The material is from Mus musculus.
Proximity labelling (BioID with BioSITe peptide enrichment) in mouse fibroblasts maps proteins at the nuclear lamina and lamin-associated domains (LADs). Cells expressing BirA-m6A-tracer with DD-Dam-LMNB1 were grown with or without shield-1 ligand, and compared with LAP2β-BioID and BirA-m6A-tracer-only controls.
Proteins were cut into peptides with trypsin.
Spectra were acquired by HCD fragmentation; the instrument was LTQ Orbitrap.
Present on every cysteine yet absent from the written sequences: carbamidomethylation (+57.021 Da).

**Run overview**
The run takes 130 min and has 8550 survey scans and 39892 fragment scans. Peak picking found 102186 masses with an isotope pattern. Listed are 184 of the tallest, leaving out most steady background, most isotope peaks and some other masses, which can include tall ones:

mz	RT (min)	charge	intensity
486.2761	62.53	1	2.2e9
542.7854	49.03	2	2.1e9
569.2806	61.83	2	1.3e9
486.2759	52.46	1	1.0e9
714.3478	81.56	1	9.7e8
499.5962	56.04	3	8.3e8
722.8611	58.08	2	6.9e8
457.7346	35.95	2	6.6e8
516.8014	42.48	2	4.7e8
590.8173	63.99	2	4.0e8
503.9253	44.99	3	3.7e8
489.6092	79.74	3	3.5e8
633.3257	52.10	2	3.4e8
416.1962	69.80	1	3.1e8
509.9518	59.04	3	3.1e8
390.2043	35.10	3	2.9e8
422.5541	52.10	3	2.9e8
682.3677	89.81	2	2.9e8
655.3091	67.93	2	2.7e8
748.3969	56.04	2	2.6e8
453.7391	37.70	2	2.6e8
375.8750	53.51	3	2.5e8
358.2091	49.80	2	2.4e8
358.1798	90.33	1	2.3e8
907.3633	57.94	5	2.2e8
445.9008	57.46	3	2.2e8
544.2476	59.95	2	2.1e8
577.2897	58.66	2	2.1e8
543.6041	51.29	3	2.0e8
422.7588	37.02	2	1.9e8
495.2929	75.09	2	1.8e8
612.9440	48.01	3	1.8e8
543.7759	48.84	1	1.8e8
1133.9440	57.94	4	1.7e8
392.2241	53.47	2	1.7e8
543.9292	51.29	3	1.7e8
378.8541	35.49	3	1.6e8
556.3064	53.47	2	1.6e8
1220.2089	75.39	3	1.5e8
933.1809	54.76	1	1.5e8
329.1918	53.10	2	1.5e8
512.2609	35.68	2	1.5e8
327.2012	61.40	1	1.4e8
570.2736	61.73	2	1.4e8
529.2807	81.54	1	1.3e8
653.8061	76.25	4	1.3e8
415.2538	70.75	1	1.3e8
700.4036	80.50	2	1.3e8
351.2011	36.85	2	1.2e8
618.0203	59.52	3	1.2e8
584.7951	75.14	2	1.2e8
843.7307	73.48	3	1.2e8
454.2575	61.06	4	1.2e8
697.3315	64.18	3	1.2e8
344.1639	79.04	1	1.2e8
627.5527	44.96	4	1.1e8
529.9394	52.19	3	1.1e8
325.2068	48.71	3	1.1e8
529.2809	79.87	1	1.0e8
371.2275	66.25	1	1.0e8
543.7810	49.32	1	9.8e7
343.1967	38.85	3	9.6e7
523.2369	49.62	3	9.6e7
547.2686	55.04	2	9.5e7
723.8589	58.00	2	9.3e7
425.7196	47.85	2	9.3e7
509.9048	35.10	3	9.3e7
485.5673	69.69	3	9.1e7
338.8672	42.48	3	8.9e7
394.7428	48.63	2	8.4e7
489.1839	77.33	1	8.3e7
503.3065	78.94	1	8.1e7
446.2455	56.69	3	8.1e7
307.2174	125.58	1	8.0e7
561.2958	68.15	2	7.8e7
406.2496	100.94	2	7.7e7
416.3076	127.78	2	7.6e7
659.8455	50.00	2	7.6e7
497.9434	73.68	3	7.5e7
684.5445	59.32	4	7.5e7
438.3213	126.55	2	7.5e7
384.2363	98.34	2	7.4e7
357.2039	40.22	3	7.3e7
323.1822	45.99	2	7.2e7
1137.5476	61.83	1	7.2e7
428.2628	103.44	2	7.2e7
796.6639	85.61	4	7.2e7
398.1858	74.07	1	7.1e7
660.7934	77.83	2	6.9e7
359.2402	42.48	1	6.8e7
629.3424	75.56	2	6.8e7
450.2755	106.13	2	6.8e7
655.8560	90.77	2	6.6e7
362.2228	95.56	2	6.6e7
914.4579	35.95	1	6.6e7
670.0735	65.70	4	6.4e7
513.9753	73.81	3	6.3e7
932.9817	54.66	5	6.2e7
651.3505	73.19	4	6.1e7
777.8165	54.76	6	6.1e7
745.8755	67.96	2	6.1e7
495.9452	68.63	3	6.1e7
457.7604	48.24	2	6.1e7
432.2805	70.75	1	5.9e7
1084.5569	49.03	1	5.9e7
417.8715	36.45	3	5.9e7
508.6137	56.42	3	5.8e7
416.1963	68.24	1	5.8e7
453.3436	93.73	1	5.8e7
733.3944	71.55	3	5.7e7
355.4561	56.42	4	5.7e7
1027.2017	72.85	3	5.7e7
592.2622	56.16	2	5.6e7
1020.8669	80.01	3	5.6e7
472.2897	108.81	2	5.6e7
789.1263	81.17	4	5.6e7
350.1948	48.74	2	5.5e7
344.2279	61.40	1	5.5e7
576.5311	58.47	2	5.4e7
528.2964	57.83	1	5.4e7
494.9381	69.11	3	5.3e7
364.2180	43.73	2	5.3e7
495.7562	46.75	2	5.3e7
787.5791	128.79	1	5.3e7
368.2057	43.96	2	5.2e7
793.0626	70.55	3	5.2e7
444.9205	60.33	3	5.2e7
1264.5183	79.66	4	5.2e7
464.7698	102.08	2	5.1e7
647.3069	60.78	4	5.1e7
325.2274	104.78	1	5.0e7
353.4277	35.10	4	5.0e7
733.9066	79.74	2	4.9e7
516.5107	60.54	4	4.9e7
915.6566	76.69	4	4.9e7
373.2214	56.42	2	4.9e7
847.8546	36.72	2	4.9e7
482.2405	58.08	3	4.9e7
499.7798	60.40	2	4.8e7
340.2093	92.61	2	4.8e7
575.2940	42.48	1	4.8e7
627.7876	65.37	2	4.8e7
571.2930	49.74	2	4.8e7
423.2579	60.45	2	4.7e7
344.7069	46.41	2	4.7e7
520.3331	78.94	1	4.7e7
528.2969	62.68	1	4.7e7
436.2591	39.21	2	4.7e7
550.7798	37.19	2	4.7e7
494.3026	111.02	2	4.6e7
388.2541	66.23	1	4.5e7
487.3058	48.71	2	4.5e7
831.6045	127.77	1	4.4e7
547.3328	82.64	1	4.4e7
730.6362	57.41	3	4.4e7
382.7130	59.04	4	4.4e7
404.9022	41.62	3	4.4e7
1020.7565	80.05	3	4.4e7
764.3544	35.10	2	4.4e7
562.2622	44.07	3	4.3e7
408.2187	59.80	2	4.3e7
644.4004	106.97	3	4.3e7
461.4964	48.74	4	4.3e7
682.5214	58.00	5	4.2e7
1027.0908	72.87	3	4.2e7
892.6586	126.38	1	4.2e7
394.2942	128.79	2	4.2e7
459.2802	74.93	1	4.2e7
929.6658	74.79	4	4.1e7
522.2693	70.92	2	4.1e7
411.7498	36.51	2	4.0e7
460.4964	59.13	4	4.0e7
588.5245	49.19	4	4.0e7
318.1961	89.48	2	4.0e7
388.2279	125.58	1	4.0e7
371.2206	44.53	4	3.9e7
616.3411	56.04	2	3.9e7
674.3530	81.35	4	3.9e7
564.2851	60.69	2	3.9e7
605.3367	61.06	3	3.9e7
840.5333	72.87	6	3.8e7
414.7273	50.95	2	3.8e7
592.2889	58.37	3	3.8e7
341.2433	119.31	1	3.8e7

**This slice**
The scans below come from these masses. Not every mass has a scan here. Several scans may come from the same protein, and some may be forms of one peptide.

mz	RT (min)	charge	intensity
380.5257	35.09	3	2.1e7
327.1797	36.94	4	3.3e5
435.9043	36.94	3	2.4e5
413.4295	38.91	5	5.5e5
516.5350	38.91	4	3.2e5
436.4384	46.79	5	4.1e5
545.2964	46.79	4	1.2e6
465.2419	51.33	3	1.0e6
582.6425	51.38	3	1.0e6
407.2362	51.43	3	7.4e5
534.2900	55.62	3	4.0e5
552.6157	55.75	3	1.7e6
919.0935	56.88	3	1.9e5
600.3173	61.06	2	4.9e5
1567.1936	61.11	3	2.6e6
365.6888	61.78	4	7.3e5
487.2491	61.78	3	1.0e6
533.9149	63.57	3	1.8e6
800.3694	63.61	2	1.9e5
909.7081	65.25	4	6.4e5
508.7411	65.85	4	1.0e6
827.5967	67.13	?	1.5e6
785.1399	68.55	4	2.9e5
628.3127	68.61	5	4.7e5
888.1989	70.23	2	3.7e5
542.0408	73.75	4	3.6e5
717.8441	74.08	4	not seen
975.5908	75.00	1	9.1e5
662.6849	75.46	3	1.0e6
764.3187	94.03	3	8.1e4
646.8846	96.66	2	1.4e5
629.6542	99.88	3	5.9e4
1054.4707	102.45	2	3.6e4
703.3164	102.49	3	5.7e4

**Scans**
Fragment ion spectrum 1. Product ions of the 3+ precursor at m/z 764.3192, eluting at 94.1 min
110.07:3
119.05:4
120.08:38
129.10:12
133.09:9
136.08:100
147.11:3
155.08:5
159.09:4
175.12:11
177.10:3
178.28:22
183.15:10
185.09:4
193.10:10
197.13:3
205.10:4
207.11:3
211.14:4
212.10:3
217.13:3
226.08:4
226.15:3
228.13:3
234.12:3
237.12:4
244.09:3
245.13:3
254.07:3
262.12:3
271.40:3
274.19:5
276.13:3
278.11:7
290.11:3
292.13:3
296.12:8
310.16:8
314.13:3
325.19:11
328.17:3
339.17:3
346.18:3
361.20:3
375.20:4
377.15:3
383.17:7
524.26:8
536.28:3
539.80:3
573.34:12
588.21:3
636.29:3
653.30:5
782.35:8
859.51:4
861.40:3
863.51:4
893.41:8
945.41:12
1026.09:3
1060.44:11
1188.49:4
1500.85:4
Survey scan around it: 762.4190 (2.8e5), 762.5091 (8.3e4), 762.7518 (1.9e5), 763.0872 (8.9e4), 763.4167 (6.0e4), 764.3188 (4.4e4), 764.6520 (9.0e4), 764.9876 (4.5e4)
Best match: ETTASFSDTYQDYEEYWR
Probability correct: 90%
Peak annotations: 175.12 [y(1)]; 361.20 [y(2)]; 524.26 [y(3)]; 653.30 [y(4)]; 782.35 [y(5)]; 945.41 [y(6)]; 1060.44 [y(7)]; 1188.49 [y(8)]; 383.17 [y(5)-NH3++]; 314.13 [b(3)-H2O]; 244.09 [int. QD]; 292.13 [int. YQ]; 120.08 [imm(F)]; 136.08 [imm(Y)]; 159.09 [imm(W)]

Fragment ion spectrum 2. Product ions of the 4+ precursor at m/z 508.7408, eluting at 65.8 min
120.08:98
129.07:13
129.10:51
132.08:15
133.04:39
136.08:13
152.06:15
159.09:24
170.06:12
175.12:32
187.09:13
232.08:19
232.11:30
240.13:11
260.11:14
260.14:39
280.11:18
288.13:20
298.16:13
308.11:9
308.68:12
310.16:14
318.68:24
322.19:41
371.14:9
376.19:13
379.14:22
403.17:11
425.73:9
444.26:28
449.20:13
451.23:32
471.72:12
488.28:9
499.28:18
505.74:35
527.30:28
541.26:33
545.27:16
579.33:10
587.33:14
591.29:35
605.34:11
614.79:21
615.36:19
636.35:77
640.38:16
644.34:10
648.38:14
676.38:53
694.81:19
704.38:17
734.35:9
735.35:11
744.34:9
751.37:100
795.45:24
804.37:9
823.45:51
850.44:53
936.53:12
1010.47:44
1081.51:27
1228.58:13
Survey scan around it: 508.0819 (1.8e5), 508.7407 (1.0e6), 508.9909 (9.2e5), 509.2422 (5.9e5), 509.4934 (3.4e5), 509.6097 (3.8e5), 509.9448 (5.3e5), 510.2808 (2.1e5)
Best match: TWKEVCFACVDGKEFR
Probability correct: 99%
Peak annotations: 175.12 [y(1)]; 322.19 [y(2)]; 451.23 [y(3)]; 579.33 [y(4)]; 636.35 [y(5)]; 318.68 [y(5)++]; 751.37 [y(6)]; 376.19 [y(6)++]; 850.44 [y(7)]; 425.73 [y(7)++]; 1010.47 [y(8)]; 505.74 [y(8)++]; 1081.51 [y(9)]; 541.26 [y(9)++]; 1228.58 [y(10)]; 614.79 [y(10)++]; 694.81 [y(11)++]; 744.34 [y(12)++]; 288.13 [b(2)]; 545.27 [b(4)]; 644.34 [b(5)]; 804.37 [b(6)]; 734.35 [y(6)-NH3]; 260.14 [a(2)]; 232.08 [int. AC]; 232.11 [int. VC-CO]; 260.11 [int. VC]; 280.11 [int. CF-CO]; 308.11 [int. CF]; 379.14 [int. CFA]; 120.08 [imm(F)]; 133.04 [imm(C(cam))]; 159.09 [imm(W)]

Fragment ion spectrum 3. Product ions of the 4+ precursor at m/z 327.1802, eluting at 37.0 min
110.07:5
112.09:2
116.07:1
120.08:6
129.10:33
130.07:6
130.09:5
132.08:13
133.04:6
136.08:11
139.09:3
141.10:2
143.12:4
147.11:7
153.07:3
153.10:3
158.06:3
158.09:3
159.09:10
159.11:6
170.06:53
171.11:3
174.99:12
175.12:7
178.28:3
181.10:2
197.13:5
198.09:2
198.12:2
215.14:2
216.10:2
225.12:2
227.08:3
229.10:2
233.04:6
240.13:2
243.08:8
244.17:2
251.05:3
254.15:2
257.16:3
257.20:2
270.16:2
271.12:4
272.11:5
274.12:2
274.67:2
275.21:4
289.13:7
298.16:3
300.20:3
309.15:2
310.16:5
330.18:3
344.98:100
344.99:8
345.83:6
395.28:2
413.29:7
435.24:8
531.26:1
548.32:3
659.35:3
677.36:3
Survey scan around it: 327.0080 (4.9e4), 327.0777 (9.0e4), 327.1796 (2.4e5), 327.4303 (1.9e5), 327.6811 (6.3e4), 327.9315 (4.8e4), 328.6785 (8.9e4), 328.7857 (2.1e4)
Best match: WKQSVELCKK
Probability correct: 90%
Peak annotations: 147.11 [y(1)]; 275.21 [y(2)]; 435.24 [y(3)]; 548.32 [y(4)]; 274.67 [y(4)++]; 677.36 [y(5)]; 158.09 [b(2)++]; 129.10 [y(1)-H2O]; 130.09 [y(1)-NH3]; 257.20 [y(2)-H2O]; 659.35 [y(5)-H2O]; 330.18 [y(5)-H2O++]; 298.16 [b(2)-NH3]; 133.04 [imm(C(cam))]; 159.09 [imm(W)]

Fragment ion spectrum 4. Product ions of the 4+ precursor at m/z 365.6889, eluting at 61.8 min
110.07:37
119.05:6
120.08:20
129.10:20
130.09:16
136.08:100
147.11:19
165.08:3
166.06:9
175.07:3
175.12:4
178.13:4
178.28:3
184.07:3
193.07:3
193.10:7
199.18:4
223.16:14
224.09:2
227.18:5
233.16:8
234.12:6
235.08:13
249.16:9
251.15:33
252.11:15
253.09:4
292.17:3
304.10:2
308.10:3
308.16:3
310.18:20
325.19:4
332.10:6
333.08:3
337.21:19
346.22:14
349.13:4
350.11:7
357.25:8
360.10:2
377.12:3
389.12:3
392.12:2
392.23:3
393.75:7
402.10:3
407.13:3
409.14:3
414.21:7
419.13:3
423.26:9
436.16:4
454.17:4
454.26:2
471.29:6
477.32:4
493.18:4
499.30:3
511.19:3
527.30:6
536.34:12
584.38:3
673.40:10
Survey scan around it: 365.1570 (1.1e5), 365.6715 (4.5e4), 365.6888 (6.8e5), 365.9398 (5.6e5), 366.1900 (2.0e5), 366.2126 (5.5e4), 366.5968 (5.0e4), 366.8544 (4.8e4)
Best match: NHDSGYLHLLYK
Probability correct: 99%
Peak annotations: 147.11 [y(1)]; 310.18 [y(2)]; 423.26 [y(3)]; 536.34 [y(4)]; 673.40 [y(5)]; 337.21 [y(5)++]; 393.75 [y(6)++]; 252.11 [b(2)]; 184.07 [b(3)++]; 454.17 [b(4)]; 511.19 [b(5)]; 129.10 [y(1)-H2O]; 130.09 [y(1)-NH3]; 292.17 [y(2)-H2O]; 235.08 [b(2)-NH3]; 349.13 [b(3)-H2O]; 350.11 [b(3)-NH3]; 175.07 [b(3)-H2O++]; 436.16 [b(4)-H2O]; 493.18 [b(5)-H2O]; 199.18 [int. LL-CO]; 223.16 [int. LH-CO]; 227.18 [int. LL]; 251.15 [int. LH]; 253.09 [int. HD]; 414.21 [int. YLH]; 477.32 [int. LHLL]; 527.30 [int. YLHL]; 110.07 [imm(H)]; 136.08 [imm(Y)]

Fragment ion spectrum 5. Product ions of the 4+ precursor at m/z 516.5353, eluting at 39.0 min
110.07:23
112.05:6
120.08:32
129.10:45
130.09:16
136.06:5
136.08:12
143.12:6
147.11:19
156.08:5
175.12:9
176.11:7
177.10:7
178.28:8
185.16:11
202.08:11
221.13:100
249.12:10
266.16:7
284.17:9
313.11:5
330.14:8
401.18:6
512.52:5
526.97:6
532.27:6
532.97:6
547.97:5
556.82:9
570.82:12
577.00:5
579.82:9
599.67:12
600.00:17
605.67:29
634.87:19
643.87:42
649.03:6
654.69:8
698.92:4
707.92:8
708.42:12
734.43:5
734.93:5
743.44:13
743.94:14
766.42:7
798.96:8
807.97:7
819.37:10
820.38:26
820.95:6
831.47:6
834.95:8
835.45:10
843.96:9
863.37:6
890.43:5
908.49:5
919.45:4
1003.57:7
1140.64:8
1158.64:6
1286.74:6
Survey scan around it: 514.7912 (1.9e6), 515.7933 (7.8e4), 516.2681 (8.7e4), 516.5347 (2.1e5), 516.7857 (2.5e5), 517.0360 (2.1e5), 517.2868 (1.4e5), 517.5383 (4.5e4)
Best match: TFSNQAKPLKRPFTYHK
Probability correct: 90%
Peak annotations: 147.11 [y(1)]; 284.17 [y(2)]; 1286.74 [y(10)]; 643.87 [y(10)++]; 707.92 [y(11)++]; 743.44 [y(12)++]; 605.67 [y(15)+++]; 654.69 [y(16)+++]; 249.12 [b(2)]; 129.10 [y(1)-H2O]; 130.09 [y(1)-NH3]; 266.16 [y(2)-H2O]; 634.87 [y(10)-H2O++]; 698.92 [y(11)-H2O++]; 734.43 [y(12)-H2O++]; 798.96 [y(13)-NH3++]; 221.13 [a(2)]; 202.08 [int. SN]; 330.14 [int. SNQ]; 401.18 [int. SNQA]; 110.07 [imm(H)]; 120.08 [imm(F)]; 136.08 [imm(Y)]; 708.42 [y(11)++ isotope]; 734.93 [y(12)-H2O++ isotope]; 743.94 [y(12)++ isotope]

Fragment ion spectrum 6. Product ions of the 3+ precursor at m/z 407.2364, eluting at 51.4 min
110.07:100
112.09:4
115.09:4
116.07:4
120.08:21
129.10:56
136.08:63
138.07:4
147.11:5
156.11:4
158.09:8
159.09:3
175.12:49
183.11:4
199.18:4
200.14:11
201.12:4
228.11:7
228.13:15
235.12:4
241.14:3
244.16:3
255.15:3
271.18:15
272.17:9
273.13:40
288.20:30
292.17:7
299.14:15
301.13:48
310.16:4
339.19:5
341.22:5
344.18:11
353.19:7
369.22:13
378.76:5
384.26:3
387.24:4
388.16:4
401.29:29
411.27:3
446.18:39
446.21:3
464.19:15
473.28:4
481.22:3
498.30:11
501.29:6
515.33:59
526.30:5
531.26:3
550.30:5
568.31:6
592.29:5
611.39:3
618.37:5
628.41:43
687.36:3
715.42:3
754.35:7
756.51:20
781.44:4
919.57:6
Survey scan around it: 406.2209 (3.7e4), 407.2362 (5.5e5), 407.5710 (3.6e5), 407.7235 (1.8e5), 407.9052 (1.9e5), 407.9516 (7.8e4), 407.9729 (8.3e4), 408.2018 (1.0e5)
Best match: HYYKLNIIR
Probability correct: 99%
Peak annotations: 175.12 [y(1)]; 288.20 [y(2)]; 401.29 [y(3)]; 515.33 [y(4)]; 628.41 [y(5)]; 756.51 [y(6)]; 378.76 [y(6)++]; 919.57 [y(7)]; 301.13 [b(2)]; 464.19 [b(3)]; 592.29 [b(4)]; 353.19 [b(5)++]; 158.09 [y(1)-NH3]; 271.18 [y(2)-NH3]; 384.26 [y(3)-NH3]; 498.30 [y(4)-NH3]; 611.39 [y(5)-NH3]; 446.18 [b(3)-H2O]; 687.36 [b(5)-H2O]; 344.18 [b(5)-H2O++]; 273.13 [a(2)]; 200.14 [int. LN-CO]; 228.13 [int. LN]; 292.17 [int. YK]; 341.22 [int. LNI]; 568.31 [int. YYKL]; 110.07 [imm(H)]; 112.09 [imm(R-NH3)]; 136.08 [imm(Y)]

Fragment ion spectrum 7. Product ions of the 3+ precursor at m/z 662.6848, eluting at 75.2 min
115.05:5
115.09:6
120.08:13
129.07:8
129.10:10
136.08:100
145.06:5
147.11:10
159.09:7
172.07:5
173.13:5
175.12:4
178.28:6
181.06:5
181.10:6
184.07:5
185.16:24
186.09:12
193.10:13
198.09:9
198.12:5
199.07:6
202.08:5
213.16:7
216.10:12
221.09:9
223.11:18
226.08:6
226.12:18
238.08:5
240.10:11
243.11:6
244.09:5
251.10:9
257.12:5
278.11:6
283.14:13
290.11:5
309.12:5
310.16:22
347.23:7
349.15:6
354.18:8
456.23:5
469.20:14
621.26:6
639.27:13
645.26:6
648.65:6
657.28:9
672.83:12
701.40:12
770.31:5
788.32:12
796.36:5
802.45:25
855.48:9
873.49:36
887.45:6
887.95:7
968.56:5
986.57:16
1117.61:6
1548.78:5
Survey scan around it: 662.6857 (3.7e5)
Best match: VIPQGADSTMLATK(bio)TVK
Probability correct: 90%
Peak annotations: 147.11 [y(1)]; 347.23 [y(3)]; 701.40 [y(4)]; 802.45 [y(5)]; 873.49 [y(6)]; 986.57 [y(7)]; 1117.61 [y(8)]; 1548.78 [y(13)]; 887.45 [y(15)++]; 213.16 [b(2)]; 129.10 [y(1)-H2O]; 855.48 [y(6)-H2O]; 968.56 [y(7)-H2O]; 185.16 [a(2)]; 244.09 [int. GAD]; 257.12 [int. QGA]; 283.14 [int. PQG]; 354.18 [int. PQGA]; 469.20 [int. PQGAD]; 887.95 [y(15)++ isotope]

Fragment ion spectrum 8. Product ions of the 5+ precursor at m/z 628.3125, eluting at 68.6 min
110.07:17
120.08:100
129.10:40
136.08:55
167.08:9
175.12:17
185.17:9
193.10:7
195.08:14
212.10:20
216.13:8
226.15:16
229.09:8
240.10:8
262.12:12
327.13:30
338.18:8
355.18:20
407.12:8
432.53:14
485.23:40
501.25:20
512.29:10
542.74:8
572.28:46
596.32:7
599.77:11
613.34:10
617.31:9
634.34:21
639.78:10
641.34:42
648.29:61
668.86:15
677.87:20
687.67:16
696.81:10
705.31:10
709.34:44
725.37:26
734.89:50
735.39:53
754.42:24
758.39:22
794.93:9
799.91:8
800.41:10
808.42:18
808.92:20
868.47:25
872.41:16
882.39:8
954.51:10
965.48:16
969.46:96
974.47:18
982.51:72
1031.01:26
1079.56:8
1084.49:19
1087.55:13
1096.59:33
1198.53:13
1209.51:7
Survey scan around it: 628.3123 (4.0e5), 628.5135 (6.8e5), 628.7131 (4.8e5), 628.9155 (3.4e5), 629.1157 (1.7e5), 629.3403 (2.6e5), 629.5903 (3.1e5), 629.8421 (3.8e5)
Best match: IRQNEINNPKFNFLNPNDPYHAYYR
Probability correct: 99%
Peak annotations: 175.12 [y(1)]; 338.18 [y(2)]; 501.25 [y(3)]; 572.28 [y(4)]; 709.34 [y(5)]; 355.18 [y(5)++]; 872.41 [y(6)]; 969.46 [y(7)]; 485.23 [y(7)++]; 1084.49 [y(8)]; 542.74 [y(8)++]; 1198.53 [y(9)]; 599.77 [y(9)++]; 648.29 [y(10)++]; 432.53 [y(10)+++]; 705.31 [y(11)++]; 512.29 [b(4)]; 641.34 [b(5)]; 754.42 [b(6)]; 868.47 [b(7)]; 982.51 [b(8)]; 1079.56 [b(9)]; 677.87 [b(11)++]; 734.89 [b(12)++]; 808.42 [b(13)++]; 639.78 [y(10)-NH3++]; 696.81 [y(11)-NH3++]; 965.48 [b(8)-NH3]; 668.86 [b(11)-H2O++]; 799.91 [b(13)-NH3++]; 613.34 [a(5)]; 954.51 [a(8)]; 212.10 [int. NP]; 226.15 [int. PK]; 229.09 [int. NN]; 262.12 [int. FN]; 327.13 [int. PND]; 634.34 [int. PKFNF]; 110.07 [imm(H)]; 120.08 [imm(F)]; 136.08 [imm(Y)]; 735.39 [b(12)++ isotope]; 800.41 [b(13)-NH3++ isotope]; 808.92 [b(13)++ isotope]

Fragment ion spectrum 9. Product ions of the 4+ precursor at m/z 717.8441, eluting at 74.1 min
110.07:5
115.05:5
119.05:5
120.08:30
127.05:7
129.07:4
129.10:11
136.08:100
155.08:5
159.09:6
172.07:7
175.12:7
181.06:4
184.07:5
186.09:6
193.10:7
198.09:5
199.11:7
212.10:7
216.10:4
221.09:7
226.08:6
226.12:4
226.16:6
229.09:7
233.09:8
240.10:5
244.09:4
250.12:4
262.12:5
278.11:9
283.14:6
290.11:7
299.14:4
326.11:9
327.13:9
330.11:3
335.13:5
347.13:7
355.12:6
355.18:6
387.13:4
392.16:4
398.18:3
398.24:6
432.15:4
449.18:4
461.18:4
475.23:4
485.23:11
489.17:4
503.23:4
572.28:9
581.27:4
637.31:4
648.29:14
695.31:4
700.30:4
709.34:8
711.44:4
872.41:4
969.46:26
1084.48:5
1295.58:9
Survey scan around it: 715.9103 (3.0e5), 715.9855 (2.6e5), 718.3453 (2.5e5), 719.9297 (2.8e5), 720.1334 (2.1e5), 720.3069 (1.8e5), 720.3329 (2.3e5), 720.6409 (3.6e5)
Relative to scan 8, this peptide measures about 269.18 Da lighter. Recurring here: scan 8's y(1), y(4), y(5), y(5)++, y(6), y(7), y(8) and y(10)++. Shifted by that mass: that scan's b(6) to 485.23 (b(4) here).
Best match: QNEINNPKFNFLNPNDPYHAYYR
Probability correct: 90%
Peak annotations: 175.12 [y(1)]; 572.28 [y(4)]; 709.34 [y(5)]; 355.18 [y(5)++]; 872.41 [y(6)]; 969.46 [y(7)]; 1084.48 [y(8)]; 1295.58 [y(10)]; 648.29 [y(10)++]; 485.23 [b(4)]; 226.08 [b(2)-NH3]; 355.12 [b(3)-NH3]; 581.27 [b(5)-H2O]; 695.31 [b(6)-H2O]; 212.10 [int. NP]; 216.10 [int. NE-CO]; 226.16 [int. PK]; 229.09 [int. NN]; 244.09 [int. NE]; 262.12 [int. FN]; 327.13 [int. PND]; 398.18 [int. PYH]; 110.07 [imm(H)]; 120.08 [imm(F)]; 136.08 [imm(Y)]

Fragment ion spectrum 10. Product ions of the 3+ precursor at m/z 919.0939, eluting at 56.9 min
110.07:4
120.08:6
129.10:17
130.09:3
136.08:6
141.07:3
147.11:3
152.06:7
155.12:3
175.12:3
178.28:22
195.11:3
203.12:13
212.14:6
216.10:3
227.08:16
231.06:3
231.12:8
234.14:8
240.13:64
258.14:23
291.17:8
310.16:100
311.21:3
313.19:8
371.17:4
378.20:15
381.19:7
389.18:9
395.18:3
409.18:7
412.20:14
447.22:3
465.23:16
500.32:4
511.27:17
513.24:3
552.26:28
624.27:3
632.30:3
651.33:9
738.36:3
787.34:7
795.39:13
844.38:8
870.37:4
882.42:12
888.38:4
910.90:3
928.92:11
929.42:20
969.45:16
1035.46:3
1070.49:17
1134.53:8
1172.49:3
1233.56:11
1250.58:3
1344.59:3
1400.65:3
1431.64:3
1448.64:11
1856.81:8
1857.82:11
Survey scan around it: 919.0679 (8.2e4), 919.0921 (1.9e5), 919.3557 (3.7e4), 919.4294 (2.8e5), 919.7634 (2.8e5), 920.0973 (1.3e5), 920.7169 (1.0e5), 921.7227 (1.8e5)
Best match: GTVMVGK(bio)PSSHSQYTSSGSVSSSGSK
Probability correct: 90%
Peak annotations: 147.11 [y(1)]; 234.14 [y(2)]; 291.17 [y(3)]; 378.20 [y(4)]; 465.23 [y(5)]; 552.26 [y(6)]; 651.33 [y(7)]; 738.36 [y(8)]; 795.39 [y(9)]; 882.42 [y(10)]; 969.45 [y(11)]; 1070.49 [y(12)]; 1233.56 [y(13)]; 1448.64 [y(15)]; 1856.81 [y(19)]; 928.92 [y(19)++]; 258.14 [b(3)]; 389.18 [b(4)]; 129.10 [y(1)-H2O]; 130.09 [y(1)-NH3]; 447.22 [y(5)-H2O]; 1344.59 [y(14)-NH3]; 141.07 [b(2)-H2O]; 240.13 [b(3)-H2O]; 371.17 [b(4)-H2O]; 203.12 [int. VM-CO]; 216.10 [int. SQ]; 231.12 [int. VM]; 409.18 [int. PSSH]; 412.20 [int. GK(bio)]; 511.27 [int. VGK(bio)]; 624.27 [int. PSSHSQ]; 110.07 [imm(H)]; 136.08 [imm(Y)]; 929.42 [y(19)++ isotope]; 1857.82 [y(19) isotope]

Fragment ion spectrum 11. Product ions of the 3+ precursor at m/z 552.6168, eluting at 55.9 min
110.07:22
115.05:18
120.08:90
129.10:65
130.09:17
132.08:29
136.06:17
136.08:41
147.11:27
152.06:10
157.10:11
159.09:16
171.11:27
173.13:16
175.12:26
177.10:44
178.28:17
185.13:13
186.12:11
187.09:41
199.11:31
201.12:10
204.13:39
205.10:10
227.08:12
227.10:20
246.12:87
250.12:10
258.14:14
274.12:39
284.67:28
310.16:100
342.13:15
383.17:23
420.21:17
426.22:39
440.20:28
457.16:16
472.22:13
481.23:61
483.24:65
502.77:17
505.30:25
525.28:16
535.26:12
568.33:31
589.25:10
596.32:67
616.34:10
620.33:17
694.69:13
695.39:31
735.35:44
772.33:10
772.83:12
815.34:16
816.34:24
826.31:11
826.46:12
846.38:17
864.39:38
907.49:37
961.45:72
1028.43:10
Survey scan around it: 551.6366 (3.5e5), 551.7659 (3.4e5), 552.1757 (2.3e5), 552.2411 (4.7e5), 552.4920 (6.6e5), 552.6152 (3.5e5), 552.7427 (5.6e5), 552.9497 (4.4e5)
Best match: AK(bio)GLVPEDDTKEK
Probability correct: 90%
Peak annotations: 147.11 [y(1)]; 505.30 [y(4)]; 620.33 [y(5)]; 735.35 [y(6)]; 864.39 [y(7)]; 961.45 [y(8)]; 481.23 [y(8)++]; 426.22 [b(2)]; 483.24 [b(3)]; 596.32 [b(4)]; 695.39 [b(5)]; 129.10 [y(1)-H2O]; 130.09 [y(1)-NH3]; 258.14 [y(2)-H2O]; 846.38 [y(7)-H2O]; 472.22 [y(8)-H2O++]; 205.10 [b(2)-NH3++]; 568.33 [a(4)]; 342.13 [int. PED]; 457.16 [int. PEDD]; 525.28 [int. K(bio)GL]

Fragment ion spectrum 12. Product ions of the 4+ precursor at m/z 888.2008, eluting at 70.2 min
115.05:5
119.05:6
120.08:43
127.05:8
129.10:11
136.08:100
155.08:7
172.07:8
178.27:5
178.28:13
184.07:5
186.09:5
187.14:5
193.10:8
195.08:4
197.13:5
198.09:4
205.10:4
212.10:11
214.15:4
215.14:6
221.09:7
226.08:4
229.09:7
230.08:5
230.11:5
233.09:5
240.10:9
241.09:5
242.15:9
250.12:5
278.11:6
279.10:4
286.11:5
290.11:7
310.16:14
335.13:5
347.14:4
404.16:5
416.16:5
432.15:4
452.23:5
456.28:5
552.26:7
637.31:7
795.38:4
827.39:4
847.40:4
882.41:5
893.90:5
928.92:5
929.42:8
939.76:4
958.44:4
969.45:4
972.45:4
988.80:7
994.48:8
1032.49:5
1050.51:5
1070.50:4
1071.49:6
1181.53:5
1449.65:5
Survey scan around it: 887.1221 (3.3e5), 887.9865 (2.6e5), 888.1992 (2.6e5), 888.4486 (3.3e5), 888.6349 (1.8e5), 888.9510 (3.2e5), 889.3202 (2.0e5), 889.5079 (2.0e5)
Best match: ITIQIPK(bio)GTVMVGKPSSHSQYTSSGSVSSSGSK picked at isotope +1
Probability correct: 35%
Alternatives: ITIQIPKGTVMVGK(bio)PSSHSQYTSSGSVSSSGSK picked at isotope +1 (5%); anything else (60%)
The fragments leave the site open.
Peak annotations (best match): 552.26 [y(6)]; 795.38 [y(9)]; 882.41 [y(10)]; 969.45 [y(11)]; 1070.50 [y(12)]; 928.92 [y(19)++]; 215.14 [b(2)]; 456.28 [b(4)]; 129.10 [y(1)-H2O]; 197.13 [b(2)-H2O]; 187.14 [a(2)]; 136.08 [imm(Y)]; 929.42 [y(19)++ isotope]

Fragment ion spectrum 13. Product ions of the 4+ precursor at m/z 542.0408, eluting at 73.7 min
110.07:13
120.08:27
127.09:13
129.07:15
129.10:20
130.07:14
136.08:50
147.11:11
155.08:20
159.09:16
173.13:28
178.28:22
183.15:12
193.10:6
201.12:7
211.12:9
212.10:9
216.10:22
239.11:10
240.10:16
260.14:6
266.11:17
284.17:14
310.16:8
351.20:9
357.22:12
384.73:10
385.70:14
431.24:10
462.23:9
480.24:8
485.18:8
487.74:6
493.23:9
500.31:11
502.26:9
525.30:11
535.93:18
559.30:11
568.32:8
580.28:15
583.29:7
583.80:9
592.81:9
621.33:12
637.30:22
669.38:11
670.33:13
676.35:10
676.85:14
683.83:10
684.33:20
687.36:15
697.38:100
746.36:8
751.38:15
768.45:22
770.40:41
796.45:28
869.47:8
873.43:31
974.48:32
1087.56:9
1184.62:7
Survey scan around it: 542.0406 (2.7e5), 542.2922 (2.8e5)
Best match: TVRPWGVQGPLTWQQFHK
Probability correct: 99%
Peak annotations: 147.11 [y(1)]; 284.17 [y(2)]; 431.24 [y(3)]; 559.30 [y(4)]; 687.36 [y(5)]; 873.43 [y(6)]; 974.48 [y(7)]; 487.74 [y(7)++]; 1087.56 [y(8)]; 1184.62 [y(9)]; 592.81 [y(9)++]; 621.33 [y(10)++]; 201.12 [b(2)]; 357.22 [b(3)]; 697.38 [b(6)]; 796.45 [b(7)]; 129.10 [y(1)-H2O]; 670.33 [y(5)-NH3]; 676.35 [y(11)-H2O++]; 173.13 [a(2)]; 669.38 [a(6)]; 768.45 [a(7)]; 127.09 [int. GP-CO]; 155.08 [int. GP]; 110.07 [imm(H)]; 120.08 [imm(F)]; 159.09 [imm(W)]

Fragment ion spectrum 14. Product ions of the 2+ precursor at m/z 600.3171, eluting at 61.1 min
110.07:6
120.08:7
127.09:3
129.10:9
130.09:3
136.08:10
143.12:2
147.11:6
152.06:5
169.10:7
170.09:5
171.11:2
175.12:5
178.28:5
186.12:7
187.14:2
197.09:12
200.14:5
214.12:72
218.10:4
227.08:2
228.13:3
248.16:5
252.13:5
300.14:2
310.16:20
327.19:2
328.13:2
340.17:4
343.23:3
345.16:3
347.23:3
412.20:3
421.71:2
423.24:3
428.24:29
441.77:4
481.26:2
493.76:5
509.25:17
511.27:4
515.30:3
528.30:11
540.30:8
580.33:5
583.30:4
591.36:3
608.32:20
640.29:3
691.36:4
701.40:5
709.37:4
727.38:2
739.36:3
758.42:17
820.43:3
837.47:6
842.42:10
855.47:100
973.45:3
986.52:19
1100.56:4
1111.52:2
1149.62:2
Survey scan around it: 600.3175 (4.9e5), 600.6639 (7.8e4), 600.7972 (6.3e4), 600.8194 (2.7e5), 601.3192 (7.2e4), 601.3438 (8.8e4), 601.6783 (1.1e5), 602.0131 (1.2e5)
Best match: VNMPGK(bio)VTK
Probability correct: 90%
Peak annotations: 147.11 [y(1)]; 248.16 [y(2)]; 347.23 [y(3)]; 701.40 [y(4)]; 758.42 [y(5)]; 855.47 [y(6)]; 428.24 [y(6)++]; 986.52 [y(7)]; 493.76 [y(7)++]; 1100.56 [y(8)]; 214.12 [b(2)]; 345.16 [b(3)]; 129.10 [y(1)-H2O]; 130.09 [y(1)-NH3]; 837.47 [y(6)-H2O]; 197.09 [b(2)-NH3]; 328.13 [b(3)-NH3]; 186.12 [a(2)]; 412.20 [int. GK(bio)]; 509.25 [int. PGK(bio)]; 511.27 [int. GK(bio)V]; 608.32 [int. PGK(bio)V]; 640.29 [int. MPGK(bio)]; 709.37 [int. PGK(bio)VT]

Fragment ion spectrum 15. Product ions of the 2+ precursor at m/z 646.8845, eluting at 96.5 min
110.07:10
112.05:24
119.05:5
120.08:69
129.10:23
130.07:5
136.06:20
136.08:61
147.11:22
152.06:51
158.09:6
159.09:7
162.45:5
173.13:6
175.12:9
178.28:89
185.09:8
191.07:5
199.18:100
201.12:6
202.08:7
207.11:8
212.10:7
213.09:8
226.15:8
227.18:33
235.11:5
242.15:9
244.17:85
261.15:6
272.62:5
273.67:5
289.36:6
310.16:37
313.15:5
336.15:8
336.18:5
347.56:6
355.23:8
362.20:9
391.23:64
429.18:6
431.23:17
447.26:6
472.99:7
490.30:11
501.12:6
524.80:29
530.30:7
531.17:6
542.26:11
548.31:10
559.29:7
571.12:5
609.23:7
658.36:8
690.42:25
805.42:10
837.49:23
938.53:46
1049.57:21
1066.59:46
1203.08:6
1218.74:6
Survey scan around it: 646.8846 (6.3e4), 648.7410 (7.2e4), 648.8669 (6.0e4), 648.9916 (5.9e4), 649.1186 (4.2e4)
Best match: ILQTFSLVFPK
Probability correct: 99%
Peak annotations: 147.11 [y(1)]; 244.17 [y(2)]; 391.23 [y(3)]; 490.30 [y(4)]; 690.42 [y(6)]; 837.49 [y(7)]; 938.53 [y(8)]; 1066.59 [y(9)]; 227.18 [b(2)]; 355.23 [b(3)]; 129.10 [y(1)-H2O]; 226.15 [y(2)-H2O]; 1049.57 [y(9)-NH3]; 524.80 [y(9)-H2O++]; 199.18 [a(2)]; 173.13 [int. SL-CO]; 201.12 [int. SL]; 207.11 [int. FS-CO]; 235.11 [int. FS]; 242.15 [int. LQ]; 336.15 [int. TFS]; 447.26 [int. FSLV]; 120.08 [imm(F)]

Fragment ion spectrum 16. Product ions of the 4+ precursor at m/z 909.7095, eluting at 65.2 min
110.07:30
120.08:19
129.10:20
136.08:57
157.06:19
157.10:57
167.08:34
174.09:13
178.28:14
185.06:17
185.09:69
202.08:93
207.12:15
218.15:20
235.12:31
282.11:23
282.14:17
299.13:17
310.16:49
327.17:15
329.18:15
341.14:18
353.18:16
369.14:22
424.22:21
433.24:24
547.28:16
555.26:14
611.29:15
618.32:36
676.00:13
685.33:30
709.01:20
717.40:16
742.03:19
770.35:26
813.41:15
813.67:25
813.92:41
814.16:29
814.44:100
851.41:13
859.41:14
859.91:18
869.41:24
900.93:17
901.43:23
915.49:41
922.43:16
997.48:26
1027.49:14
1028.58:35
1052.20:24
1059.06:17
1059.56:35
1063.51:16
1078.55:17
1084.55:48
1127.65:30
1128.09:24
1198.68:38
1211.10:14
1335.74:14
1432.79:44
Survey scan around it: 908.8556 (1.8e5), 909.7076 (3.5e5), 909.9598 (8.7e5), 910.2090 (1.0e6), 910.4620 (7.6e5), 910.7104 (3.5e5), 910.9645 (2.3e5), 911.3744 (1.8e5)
Best match: SNPSPPSAAMGSAVQHSAAK(bio)TPHAVLTPVANSQAK
Probability correct: 35%
Alternatives: anything else (65%)
Peak annotations: 218.15 [y(2)]; 433.24 [y(4)]; 547.28 [y(5)]; 618.32 [y(6)]; 717.40 [y(7)]; 814.44 [y(8)]; 915.49 [y(9)]; 1028.58 [y(10)]; 1127.65 [y(11)]; 1198.68 [y(12)]; 1335.74 [y(13)]; 1432.79 [y(14)]; 1059.06 [y(19)++]; 202.08 [b(2)]; 299.13 [b(3)]; 129.10 [y(1)-H2O]; 329.18 [y(3)-NH3]; 185.06 [b(2)-NH3]; 282.11 [b(3)-NH3]; 369.14 [b(4)-NH3]; 174.09 [a(2)]; 282.14 [int. PSP]; 327.17 [int. PSAA]; 353.18 [int. PPSA]; 424.22 [int. PPSAA]; 555.26 [int. PPSAAM]; 110.07 [imm(H)]; 1059.56 [y(19)++ isotope]

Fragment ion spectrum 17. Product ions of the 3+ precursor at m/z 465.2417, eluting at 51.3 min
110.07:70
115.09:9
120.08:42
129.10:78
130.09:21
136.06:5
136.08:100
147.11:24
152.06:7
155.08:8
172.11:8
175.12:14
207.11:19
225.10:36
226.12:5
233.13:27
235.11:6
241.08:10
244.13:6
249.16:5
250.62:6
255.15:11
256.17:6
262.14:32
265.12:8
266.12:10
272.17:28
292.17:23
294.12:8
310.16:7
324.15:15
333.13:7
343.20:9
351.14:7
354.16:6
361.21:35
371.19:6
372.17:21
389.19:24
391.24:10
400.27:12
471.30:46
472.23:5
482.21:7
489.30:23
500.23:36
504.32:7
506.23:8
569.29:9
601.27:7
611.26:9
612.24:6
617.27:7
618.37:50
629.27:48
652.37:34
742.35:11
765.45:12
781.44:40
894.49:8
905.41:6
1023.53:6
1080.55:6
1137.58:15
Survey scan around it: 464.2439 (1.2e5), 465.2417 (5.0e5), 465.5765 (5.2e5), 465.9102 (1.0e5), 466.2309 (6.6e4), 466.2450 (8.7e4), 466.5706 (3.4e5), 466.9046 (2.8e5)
Best match: HSFQELYKVDK
Probability correct: 99%
Peak annotations: 147.11 [y(1)]; 262.14 [y(2)]; 361.21 [y(3)]; 489.30 [y(4)]; 652.37 [y(5)]; 765.45 [y(6)]; 894.49 [y(7)]; 225.10 [b(2)]; 372.17 [b(3)]; 500.23 [b(4)]; 250.62 [b(4)++]; 629.27 [b(5)]; 742.35 [b(6)]; 905.41 [b(7)]; 129.10 [y(1)-H2O]; 130.09 [y(1)-NH3]; 244.13 [y(2)-H2O]; 343.20 [y(3)-H2O]; 354.16 [b(3)-H2O]; 482.21 [b(4)-H2O]; 611.26 [b(5)-H2O]; 612.24 [b(5)-NH3]; 472.23 [a(4)]; 601.27 [a(5)]; 207.11 [int. SF-CO]; 235.11 [int. SF]; 292.17 [int. YK]; 391.24 [int. YKV]; 504.32 [int. LYKV]; 110.07 [imm(H)]; 120.08 [imm(F)]; 136.08 [imm(Y)]

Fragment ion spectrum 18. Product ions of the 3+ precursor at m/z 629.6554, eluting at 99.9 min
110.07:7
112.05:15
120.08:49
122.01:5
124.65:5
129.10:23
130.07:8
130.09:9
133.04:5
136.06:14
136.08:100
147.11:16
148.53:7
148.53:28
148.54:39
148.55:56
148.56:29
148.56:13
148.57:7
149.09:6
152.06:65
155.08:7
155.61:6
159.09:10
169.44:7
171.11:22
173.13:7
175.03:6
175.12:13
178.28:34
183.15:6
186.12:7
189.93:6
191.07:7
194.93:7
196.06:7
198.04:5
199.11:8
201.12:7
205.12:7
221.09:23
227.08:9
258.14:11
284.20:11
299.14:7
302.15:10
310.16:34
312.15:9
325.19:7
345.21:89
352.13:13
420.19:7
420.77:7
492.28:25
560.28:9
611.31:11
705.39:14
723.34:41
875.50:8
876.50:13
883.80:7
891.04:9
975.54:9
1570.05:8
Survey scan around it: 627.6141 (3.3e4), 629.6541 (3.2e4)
Best match: YGMLFAGGTNGLNVFPTK
Probability correct: 90%
Peak annotations: 147.11 [y(1)]; 345.21 [y(3)]; 492.28 [y(4)]; 705.39 [y(6)]; 875.50 [y(8)]; 221.09 [b(2)]; 352.13 [b(3)]; 129.10 [y(1)-H2O]; 130.09 [y(1)-NH3]; 302.15 [int. GML]; 120.08 [imm(F)]; 136.08 [imm(Y)]

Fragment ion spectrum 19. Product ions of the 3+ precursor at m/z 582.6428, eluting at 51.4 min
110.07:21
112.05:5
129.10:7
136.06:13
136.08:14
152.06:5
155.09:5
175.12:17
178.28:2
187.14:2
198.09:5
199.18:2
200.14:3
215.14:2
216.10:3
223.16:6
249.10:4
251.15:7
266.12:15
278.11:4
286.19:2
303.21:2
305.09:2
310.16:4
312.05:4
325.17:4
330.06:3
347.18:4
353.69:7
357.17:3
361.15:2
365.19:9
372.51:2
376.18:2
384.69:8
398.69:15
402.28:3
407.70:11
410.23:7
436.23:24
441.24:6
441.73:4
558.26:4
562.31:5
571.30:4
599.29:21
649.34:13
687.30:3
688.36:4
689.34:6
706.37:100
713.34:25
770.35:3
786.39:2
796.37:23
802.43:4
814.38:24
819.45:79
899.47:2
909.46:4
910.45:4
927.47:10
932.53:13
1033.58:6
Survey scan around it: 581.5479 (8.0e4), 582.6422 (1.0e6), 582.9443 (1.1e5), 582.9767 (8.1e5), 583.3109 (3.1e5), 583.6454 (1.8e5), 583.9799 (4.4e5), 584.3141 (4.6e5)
Best match: HQVAYNTLIGSCVKR
Probability correct: 99%
Peak annotations: 175.12 [y(1)]; 303.21 [y(2)]; 402.28 [y(3)]; 562.31 [y(4)]; 649.34 [y(5)]; 325.17 [y(5)++]; 706.37 [y(6)]; 353.69 [y(6)++]; 819.45 [y(7)]; 410.23 [y(7)++]; 932.53 [y(8)]; 1033.58 [y(9)]; 266.12 [b(2)]; 365.19 [b(3)]; 436.23 [b(4)]; 599.29 [b(5)]; 713.34 [b(6)]; 357.17 [b(6)++]; 814.38 [b(7)]; 407.70 [b(7)++]; 927.47 [b(8)]; 286.19 [y(2)-NH3]; 688.36 [y(6)-H2O]; 689.34 [y(6)-NH3]; 802.43 [y(7)-NH3]; 249.10 [b(2)-NH3]; 347.18 [b(3)-H2O]; 796.37 [b(7)-H2O]; 398.69 [b(7)-H2O++]; 909.46 [b(8)-H2O]; 910.45 [b(8)-NH3]; 571.30 [a(5)]; 786.39 [a(7)]; 899.47 [a(8)]; 187.14 [int. TL-CO]; 198.09 [int. NT-H2O]; 215.14 [int. TL]; 216.10 [int. NT]; 278.11 [int. YN]; 305.09 [int. GSC]; 110.07 [imm(H)]; 136.08 [imm(Y)]

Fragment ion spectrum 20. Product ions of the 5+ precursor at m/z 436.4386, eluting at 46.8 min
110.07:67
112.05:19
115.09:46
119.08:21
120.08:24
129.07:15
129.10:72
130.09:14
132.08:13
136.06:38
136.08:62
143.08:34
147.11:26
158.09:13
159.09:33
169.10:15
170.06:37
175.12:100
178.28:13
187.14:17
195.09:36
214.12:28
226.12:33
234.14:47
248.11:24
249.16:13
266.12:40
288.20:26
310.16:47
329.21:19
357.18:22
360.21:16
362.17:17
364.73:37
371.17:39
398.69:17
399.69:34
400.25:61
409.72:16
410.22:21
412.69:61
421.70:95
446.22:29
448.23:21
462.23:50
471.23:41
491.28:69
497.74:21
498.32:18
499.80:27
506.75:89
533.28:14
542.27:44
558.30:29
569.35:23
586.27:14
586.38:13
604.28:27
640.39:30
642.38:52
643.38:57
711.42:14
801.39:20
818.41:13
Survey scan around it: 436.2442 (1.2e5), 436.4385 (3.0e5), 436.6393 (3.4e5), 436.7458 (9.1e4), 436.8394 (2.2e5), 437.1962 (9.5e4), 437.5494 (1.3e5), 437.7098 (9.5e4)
Best match: HGAPGPSHTVAAPQAAAAAALRR
Probability correct: 99%
Peak annotations: 175.12 [y(1)]; 586.38 [y(5)]; 329.21 [y(6)++]; 364.73 [y(7)++]; 400.25 [y(8)++]; 499.80 [y(10)++]; 195.09 [b(2)]; 266.12 [b(3)]; 604.28 [b(7)]; 371.17 [b(8)++]; 421.70 [b(9)++]; 471.23 [b(10)++]; 506.75 [b(11)++]; 542.27 [b(12)++]; 158.09 [y(1)-NH3]; 498.32 [y(4)-NH3]; 569.35 [y(5)-NH3]; 640.39 [y(6)-NH3]; 711.42 [y(7)-NH3]; 491.28 [y(10)-NH3++]; 248.11 [b(3)-H2O]; 586.27 [b(7)-H2O]; 362.17 [b(8)-H2O++]; 412.69 [b(9)-H2O++]; 462.23 [b(10)-H2O++]; 497.74 [b(11)-H2O++]; 115.09 [int. AA-CO]; 129.07 [int. GA]; 143.08 [int. AA]; 169.10 [int. AP]; 214.12 [int. AAA]; 226.12 [int. PQ]; 110.07 [imm(H)]

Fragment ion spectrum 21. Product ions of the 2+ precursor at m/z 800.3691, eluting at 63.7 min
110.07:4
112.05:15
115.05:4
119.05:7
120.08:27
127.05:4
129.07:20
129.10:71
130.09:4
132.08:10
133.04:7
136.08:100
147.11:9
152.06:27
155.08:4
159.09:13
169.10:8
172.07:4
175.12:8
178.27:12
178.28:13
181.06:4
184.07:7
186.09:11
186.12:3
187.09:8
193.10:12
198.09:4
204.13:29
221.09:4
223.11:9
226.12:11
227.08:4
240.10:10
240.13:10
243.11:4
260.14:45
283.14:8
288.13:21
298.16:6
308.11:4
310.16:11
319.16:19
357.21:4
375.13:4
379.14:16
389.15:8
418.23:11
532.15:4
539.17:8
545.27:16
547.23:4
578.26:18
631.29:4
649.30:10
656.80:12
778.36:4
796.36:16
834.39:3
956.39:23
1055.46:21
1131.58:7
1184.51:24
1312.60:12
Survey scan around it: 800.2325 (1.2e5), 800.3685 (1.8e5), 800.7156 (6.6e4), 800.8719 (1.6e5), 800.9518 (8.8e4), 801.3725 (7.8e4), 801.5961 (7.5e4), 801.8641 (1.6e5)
Relative to scan 2, this peptide measures about 432.21 Da lighter. Shared peaks include scan 2's b(2) and b(4). Shifted by that mass: that scan's y(4) to 147.11 (y(1) here), y(5) to 204.13 (y(2) here), y(6) to 319.16 (y(3) here), y(7) to 418.23 (y(4) here), y(8) to 578.26 (y(5) here).
Best match: TWKEVCFACVDGK
Probability correct: 99%
Peak annotations: 147.11 [y(1)]; 204.13 [y(2)]; 319.16 [y(3)]; 418.23 [y(4)]; 578.26 [y(5)]; 649.30 [y(6)]; 796.36 [y(7)]; 956.39 [y(8)]; 1055.46 [y(9)]; 1184.51 [y(10)]; 1312.60 [y(11)]; 656.80 [y(11)++]; 288.13 [b(2)]; 545.27 [b(4)]; 129.10 [y(1)-H2O]; 130.09 [y(1)-NH3]; 186.12 [y(2)-H2O]; 631.29 [y(6)-H2O]; 778.36 [y(7)-H2O]; 260.14 [a(2)]; 357.21 [int. KEV]; 375.13 [int. CVD]; 379.14 [int. CFA]; 389.15 [int. EVC]; 539.17 [int. CFAC]; 120.08 [imm(F)]; 133.04 [imm(C(cam))]; 159.09 [imm(W)]

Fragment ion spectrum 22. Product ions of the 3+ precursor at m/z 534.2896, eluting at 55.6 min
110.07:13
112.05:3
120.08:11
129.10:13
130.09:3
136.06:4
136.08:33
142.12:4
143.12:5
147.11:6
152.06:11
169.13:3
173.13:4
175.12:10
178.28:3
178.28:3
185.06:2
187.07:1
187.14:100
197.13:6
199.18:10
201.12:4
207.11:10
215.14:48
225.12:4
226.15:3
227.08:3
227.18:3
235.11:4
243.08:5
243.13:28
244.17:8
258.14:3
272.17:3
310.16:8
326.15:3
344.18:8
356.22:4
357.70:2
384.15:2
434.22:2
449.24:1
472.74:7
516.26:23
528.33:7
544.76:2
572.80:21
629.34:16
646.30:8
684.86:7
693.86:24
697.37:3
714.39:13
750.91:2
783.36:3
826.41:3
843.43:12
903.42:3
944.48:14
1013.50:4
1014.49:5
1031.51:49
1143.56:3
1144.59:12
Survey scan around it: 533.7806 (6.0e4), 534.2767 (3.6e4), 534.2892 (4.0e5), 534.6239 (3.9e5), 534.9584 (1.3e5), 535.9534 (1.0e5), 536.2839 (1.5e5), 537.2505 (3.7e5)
Best match: TLELISTEGERQPK
Probability correct: 99%
Peak annotations: 147.11 [y(1)]; 244.17 [y(2)]; 528.33 [y(4)]; 714.39 [y(6)]; 357.70 [y(6)++]; 843.43 [y(7)]; 472.74 [y(8)++]; 1031.51 [y(9)]; 516.26 [y(9)++]; 1144.59 [y(10)]; 572.80 [y(10)++]; 629.34 [y(11)++]; 693.86 [y(12)++]; 215.14 [b(2)]; 344.18 [b(3)]; 129.10 [y(1)-H2O]; 130.09 [y(1)-NH3]; 226.15 [y(2)-H2O]; 697.37 [y(6)-NH3]; 826.41 [y(7)-NH3]; 1013.50 [y(9)-H2O]; 1014.49 [y(9)-NH3]; 684.86 [y(12)-H2O++]; 197.13 [b(2)-H2O]; 187.14 [a(2)]; 173.13 [int. IS-CO]; 187.07 [int. EG]; 199.18 [int. LI-CO]; 201.12 [int. IS]; 225.12 [int. LE-H2O]; 227.18 [int. LI]; 243.13 [int. LE]; 356.22 [int. LEL]

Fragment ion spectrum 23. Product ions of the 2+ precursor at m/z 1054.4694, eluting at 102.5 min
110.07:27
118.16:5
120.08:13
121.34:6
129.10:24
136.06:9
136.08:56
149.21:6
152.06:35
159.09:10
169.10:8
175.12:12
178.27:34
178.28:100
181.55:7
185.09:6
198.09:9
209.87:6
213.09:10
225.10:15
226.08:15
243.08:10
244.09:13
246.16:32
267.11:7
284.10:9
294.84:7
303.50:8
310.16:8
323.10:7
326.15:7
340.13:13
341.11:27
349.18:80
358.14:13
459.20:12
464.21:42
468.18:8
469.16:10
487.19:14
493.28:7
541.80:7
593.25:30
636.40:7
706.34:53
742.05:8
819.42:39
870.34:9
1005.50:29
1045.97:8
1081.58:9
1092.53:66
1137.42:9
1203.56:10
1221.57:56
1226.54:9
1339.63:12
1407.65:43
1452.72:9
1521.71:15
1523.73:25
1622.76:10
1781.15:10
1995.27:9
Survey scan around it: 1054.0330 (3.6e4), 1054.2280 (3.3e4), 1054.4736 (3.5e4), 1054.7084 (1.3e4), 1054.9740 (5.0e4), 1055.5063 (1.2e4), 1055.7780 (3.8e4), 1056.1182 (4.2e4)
Best match: QNDQTNWESWLLEDSSR
Probability correct: 99%
Peak annotations: 175.12 [y(1)]; 349.18 [y(3)]; 464.21 [y(4)]; 593.25 [y(5)]; 706.34 [y(6)]; 819.42 [y(7)]; 1005.50 [y(8)]; 1092.53 [y(9)]; 1221.57 [y(10)]; 1407.65 [y(11)]; 1521.71 [y(12)]; 358.14 [b(3)]; 1203.56 [y(10)-H2O]; 225.10 [b(2)-H2O]; 226.08 [b(2)-NH3]; 340.13 [b(3)-H2O]; 341.11 [b(3)-NH3]; 468.18 [b(4)-H2O]; 469.16 [b(4)-NH3]; 870.34 [b(7)-NH3]; 1045.97 [precursor-NH3++]; 244.09 [int. DQ]; 159.09 [imm(W)]

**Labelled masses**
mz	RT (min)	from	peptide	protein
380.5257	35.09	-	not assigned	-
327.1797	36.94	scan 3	WKQSVELCKK	Cltc
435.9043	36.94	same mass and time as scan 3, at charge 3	WKQSVELCKK	Cltc
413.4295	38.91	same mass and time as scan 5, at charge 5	TFSNQAKPLKRPFTYHK	Nup214
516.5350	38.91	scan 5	TFSNQAKPLKRPFTYHK	Nup214
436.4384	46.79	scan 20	HGAPGPSHTVAAPQAAAAAALRR	Nup214
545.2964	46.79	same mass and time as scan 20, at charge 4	HGAPGPSHTVAAPQAAAAAALRR	Nup214
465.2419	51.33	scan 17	HSFQELYKVDK	Tasor2
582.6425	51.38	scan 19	HQVAYNTLIGSCVKR	Med1
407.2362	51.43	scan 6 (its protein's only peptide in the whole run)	HYYKLNIIR	Etv6 (rests on one peptide)
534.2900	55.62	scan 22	TLELISTEGERQPK	Nup214
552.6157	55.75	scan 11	AK(bio)GLVPEDDTKEK	Sf3a1
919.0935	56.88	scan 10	GTVMVGK(bio)PSSHSQYTSSGSVSSSGSK	Med1
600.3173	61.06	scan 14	VNMPGK(bio)VTK	Tasor2
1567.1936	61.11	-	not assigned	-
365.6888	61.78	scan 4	NHDSGYLHLLYK	Nup214
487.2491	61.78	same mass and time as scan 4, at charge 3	NHDSGYLHLLYK	Nup214
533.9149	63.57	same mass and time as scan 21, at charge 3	TWKEVCFACVDGK	Cltc
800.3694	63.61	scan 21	TWKEVCFACVDGK	Cltc
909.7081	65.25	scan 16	SNPSPPSAAMGSAVQHSAAK(bio)TPHAVLTPVANSQAK (only a guess)	Nup214, if the peptide is right
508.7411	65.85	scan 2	TWKEVCFACVDGKEFR	Cltc
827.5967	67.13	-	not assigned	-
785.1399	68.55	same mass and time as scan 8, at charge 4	IRQNEINNPKFNFLNPNDPYHAYYR	Sf3a1
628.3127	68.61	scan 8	IRQNEINNPKFNFLNPNDPYHAYYR	Sf3a1
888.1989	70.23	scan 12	ITIQIPK(bio)GTVMVGKPSSHSQYTSSGSVSSSGSK picked at isotope +1 (only a guess)	Med1, if the peptide is right
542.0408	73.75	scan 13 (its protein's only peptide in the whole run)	TVRPWGVQGPLTWQQFHK	Med13 (rests on one peptide)
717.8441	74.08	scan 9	QNEINNPKFNFLNPNDPYHAYYR	Sf3a1
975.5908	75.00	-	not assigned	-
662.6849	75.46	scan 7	VIPQGADSTMLATK(bio)TVK	Nup214
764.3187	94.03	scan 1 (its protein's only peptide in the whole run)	ETTASFSDTYQDYEEYWR	Ddx20 (rests on one peptide)
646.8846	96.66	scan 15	ILQTFSLVFPK	Tasor2
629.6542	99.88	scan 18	YGMLFAGGTNGLNVFPTK	Nup214
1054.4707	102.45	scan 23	QNDQTNWESWLLEDSSR	Nup214
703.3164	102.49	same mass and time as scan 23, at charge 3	QNDQTNWESWLLEDSSR	Nup214

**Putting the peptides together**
- Scans 2, 3 and 21: 3 peptides of Clathrin heavy chain 1 (Cltc, Q68FD5). These scans cover residues 1252-1267 and 1521-1530 of its 1675 residues.
- Scans 4, 5, 7, 18, 20, 22 and 23: 7 peptides of Nuclear pore complex protein Nup214 (Nup214, Q80U93). These scans cover residues 48-65, 127-143, 332-348, 416-429, 783-794 and 1066-1105 of its 2085 residues. Scan 16 may belong here too.
- Scans 8, 9 and 11: 3 peptides of Splicing factor 3A subunit 1 (Sf3a1, Q8K4Z5). These scans cover residues 71-95 and 530-542 of its 791 residues.
- Scans 10 and 19: 2 peptides of Mediator of RNA polymerase II transcription subunit 1 (Med1, Q925J9). These scans cover residues 413-427 and 1070-1095 of its 1575 residues. Scan 12 may belong here too.
- Scans 14, 15 and 17: 3 peptides of Protein TASOR 2 (Tasor2, Q5DTT3). These scans cover residues 208-218, 1243-1253 and 1461-1469 of its 2382 residues.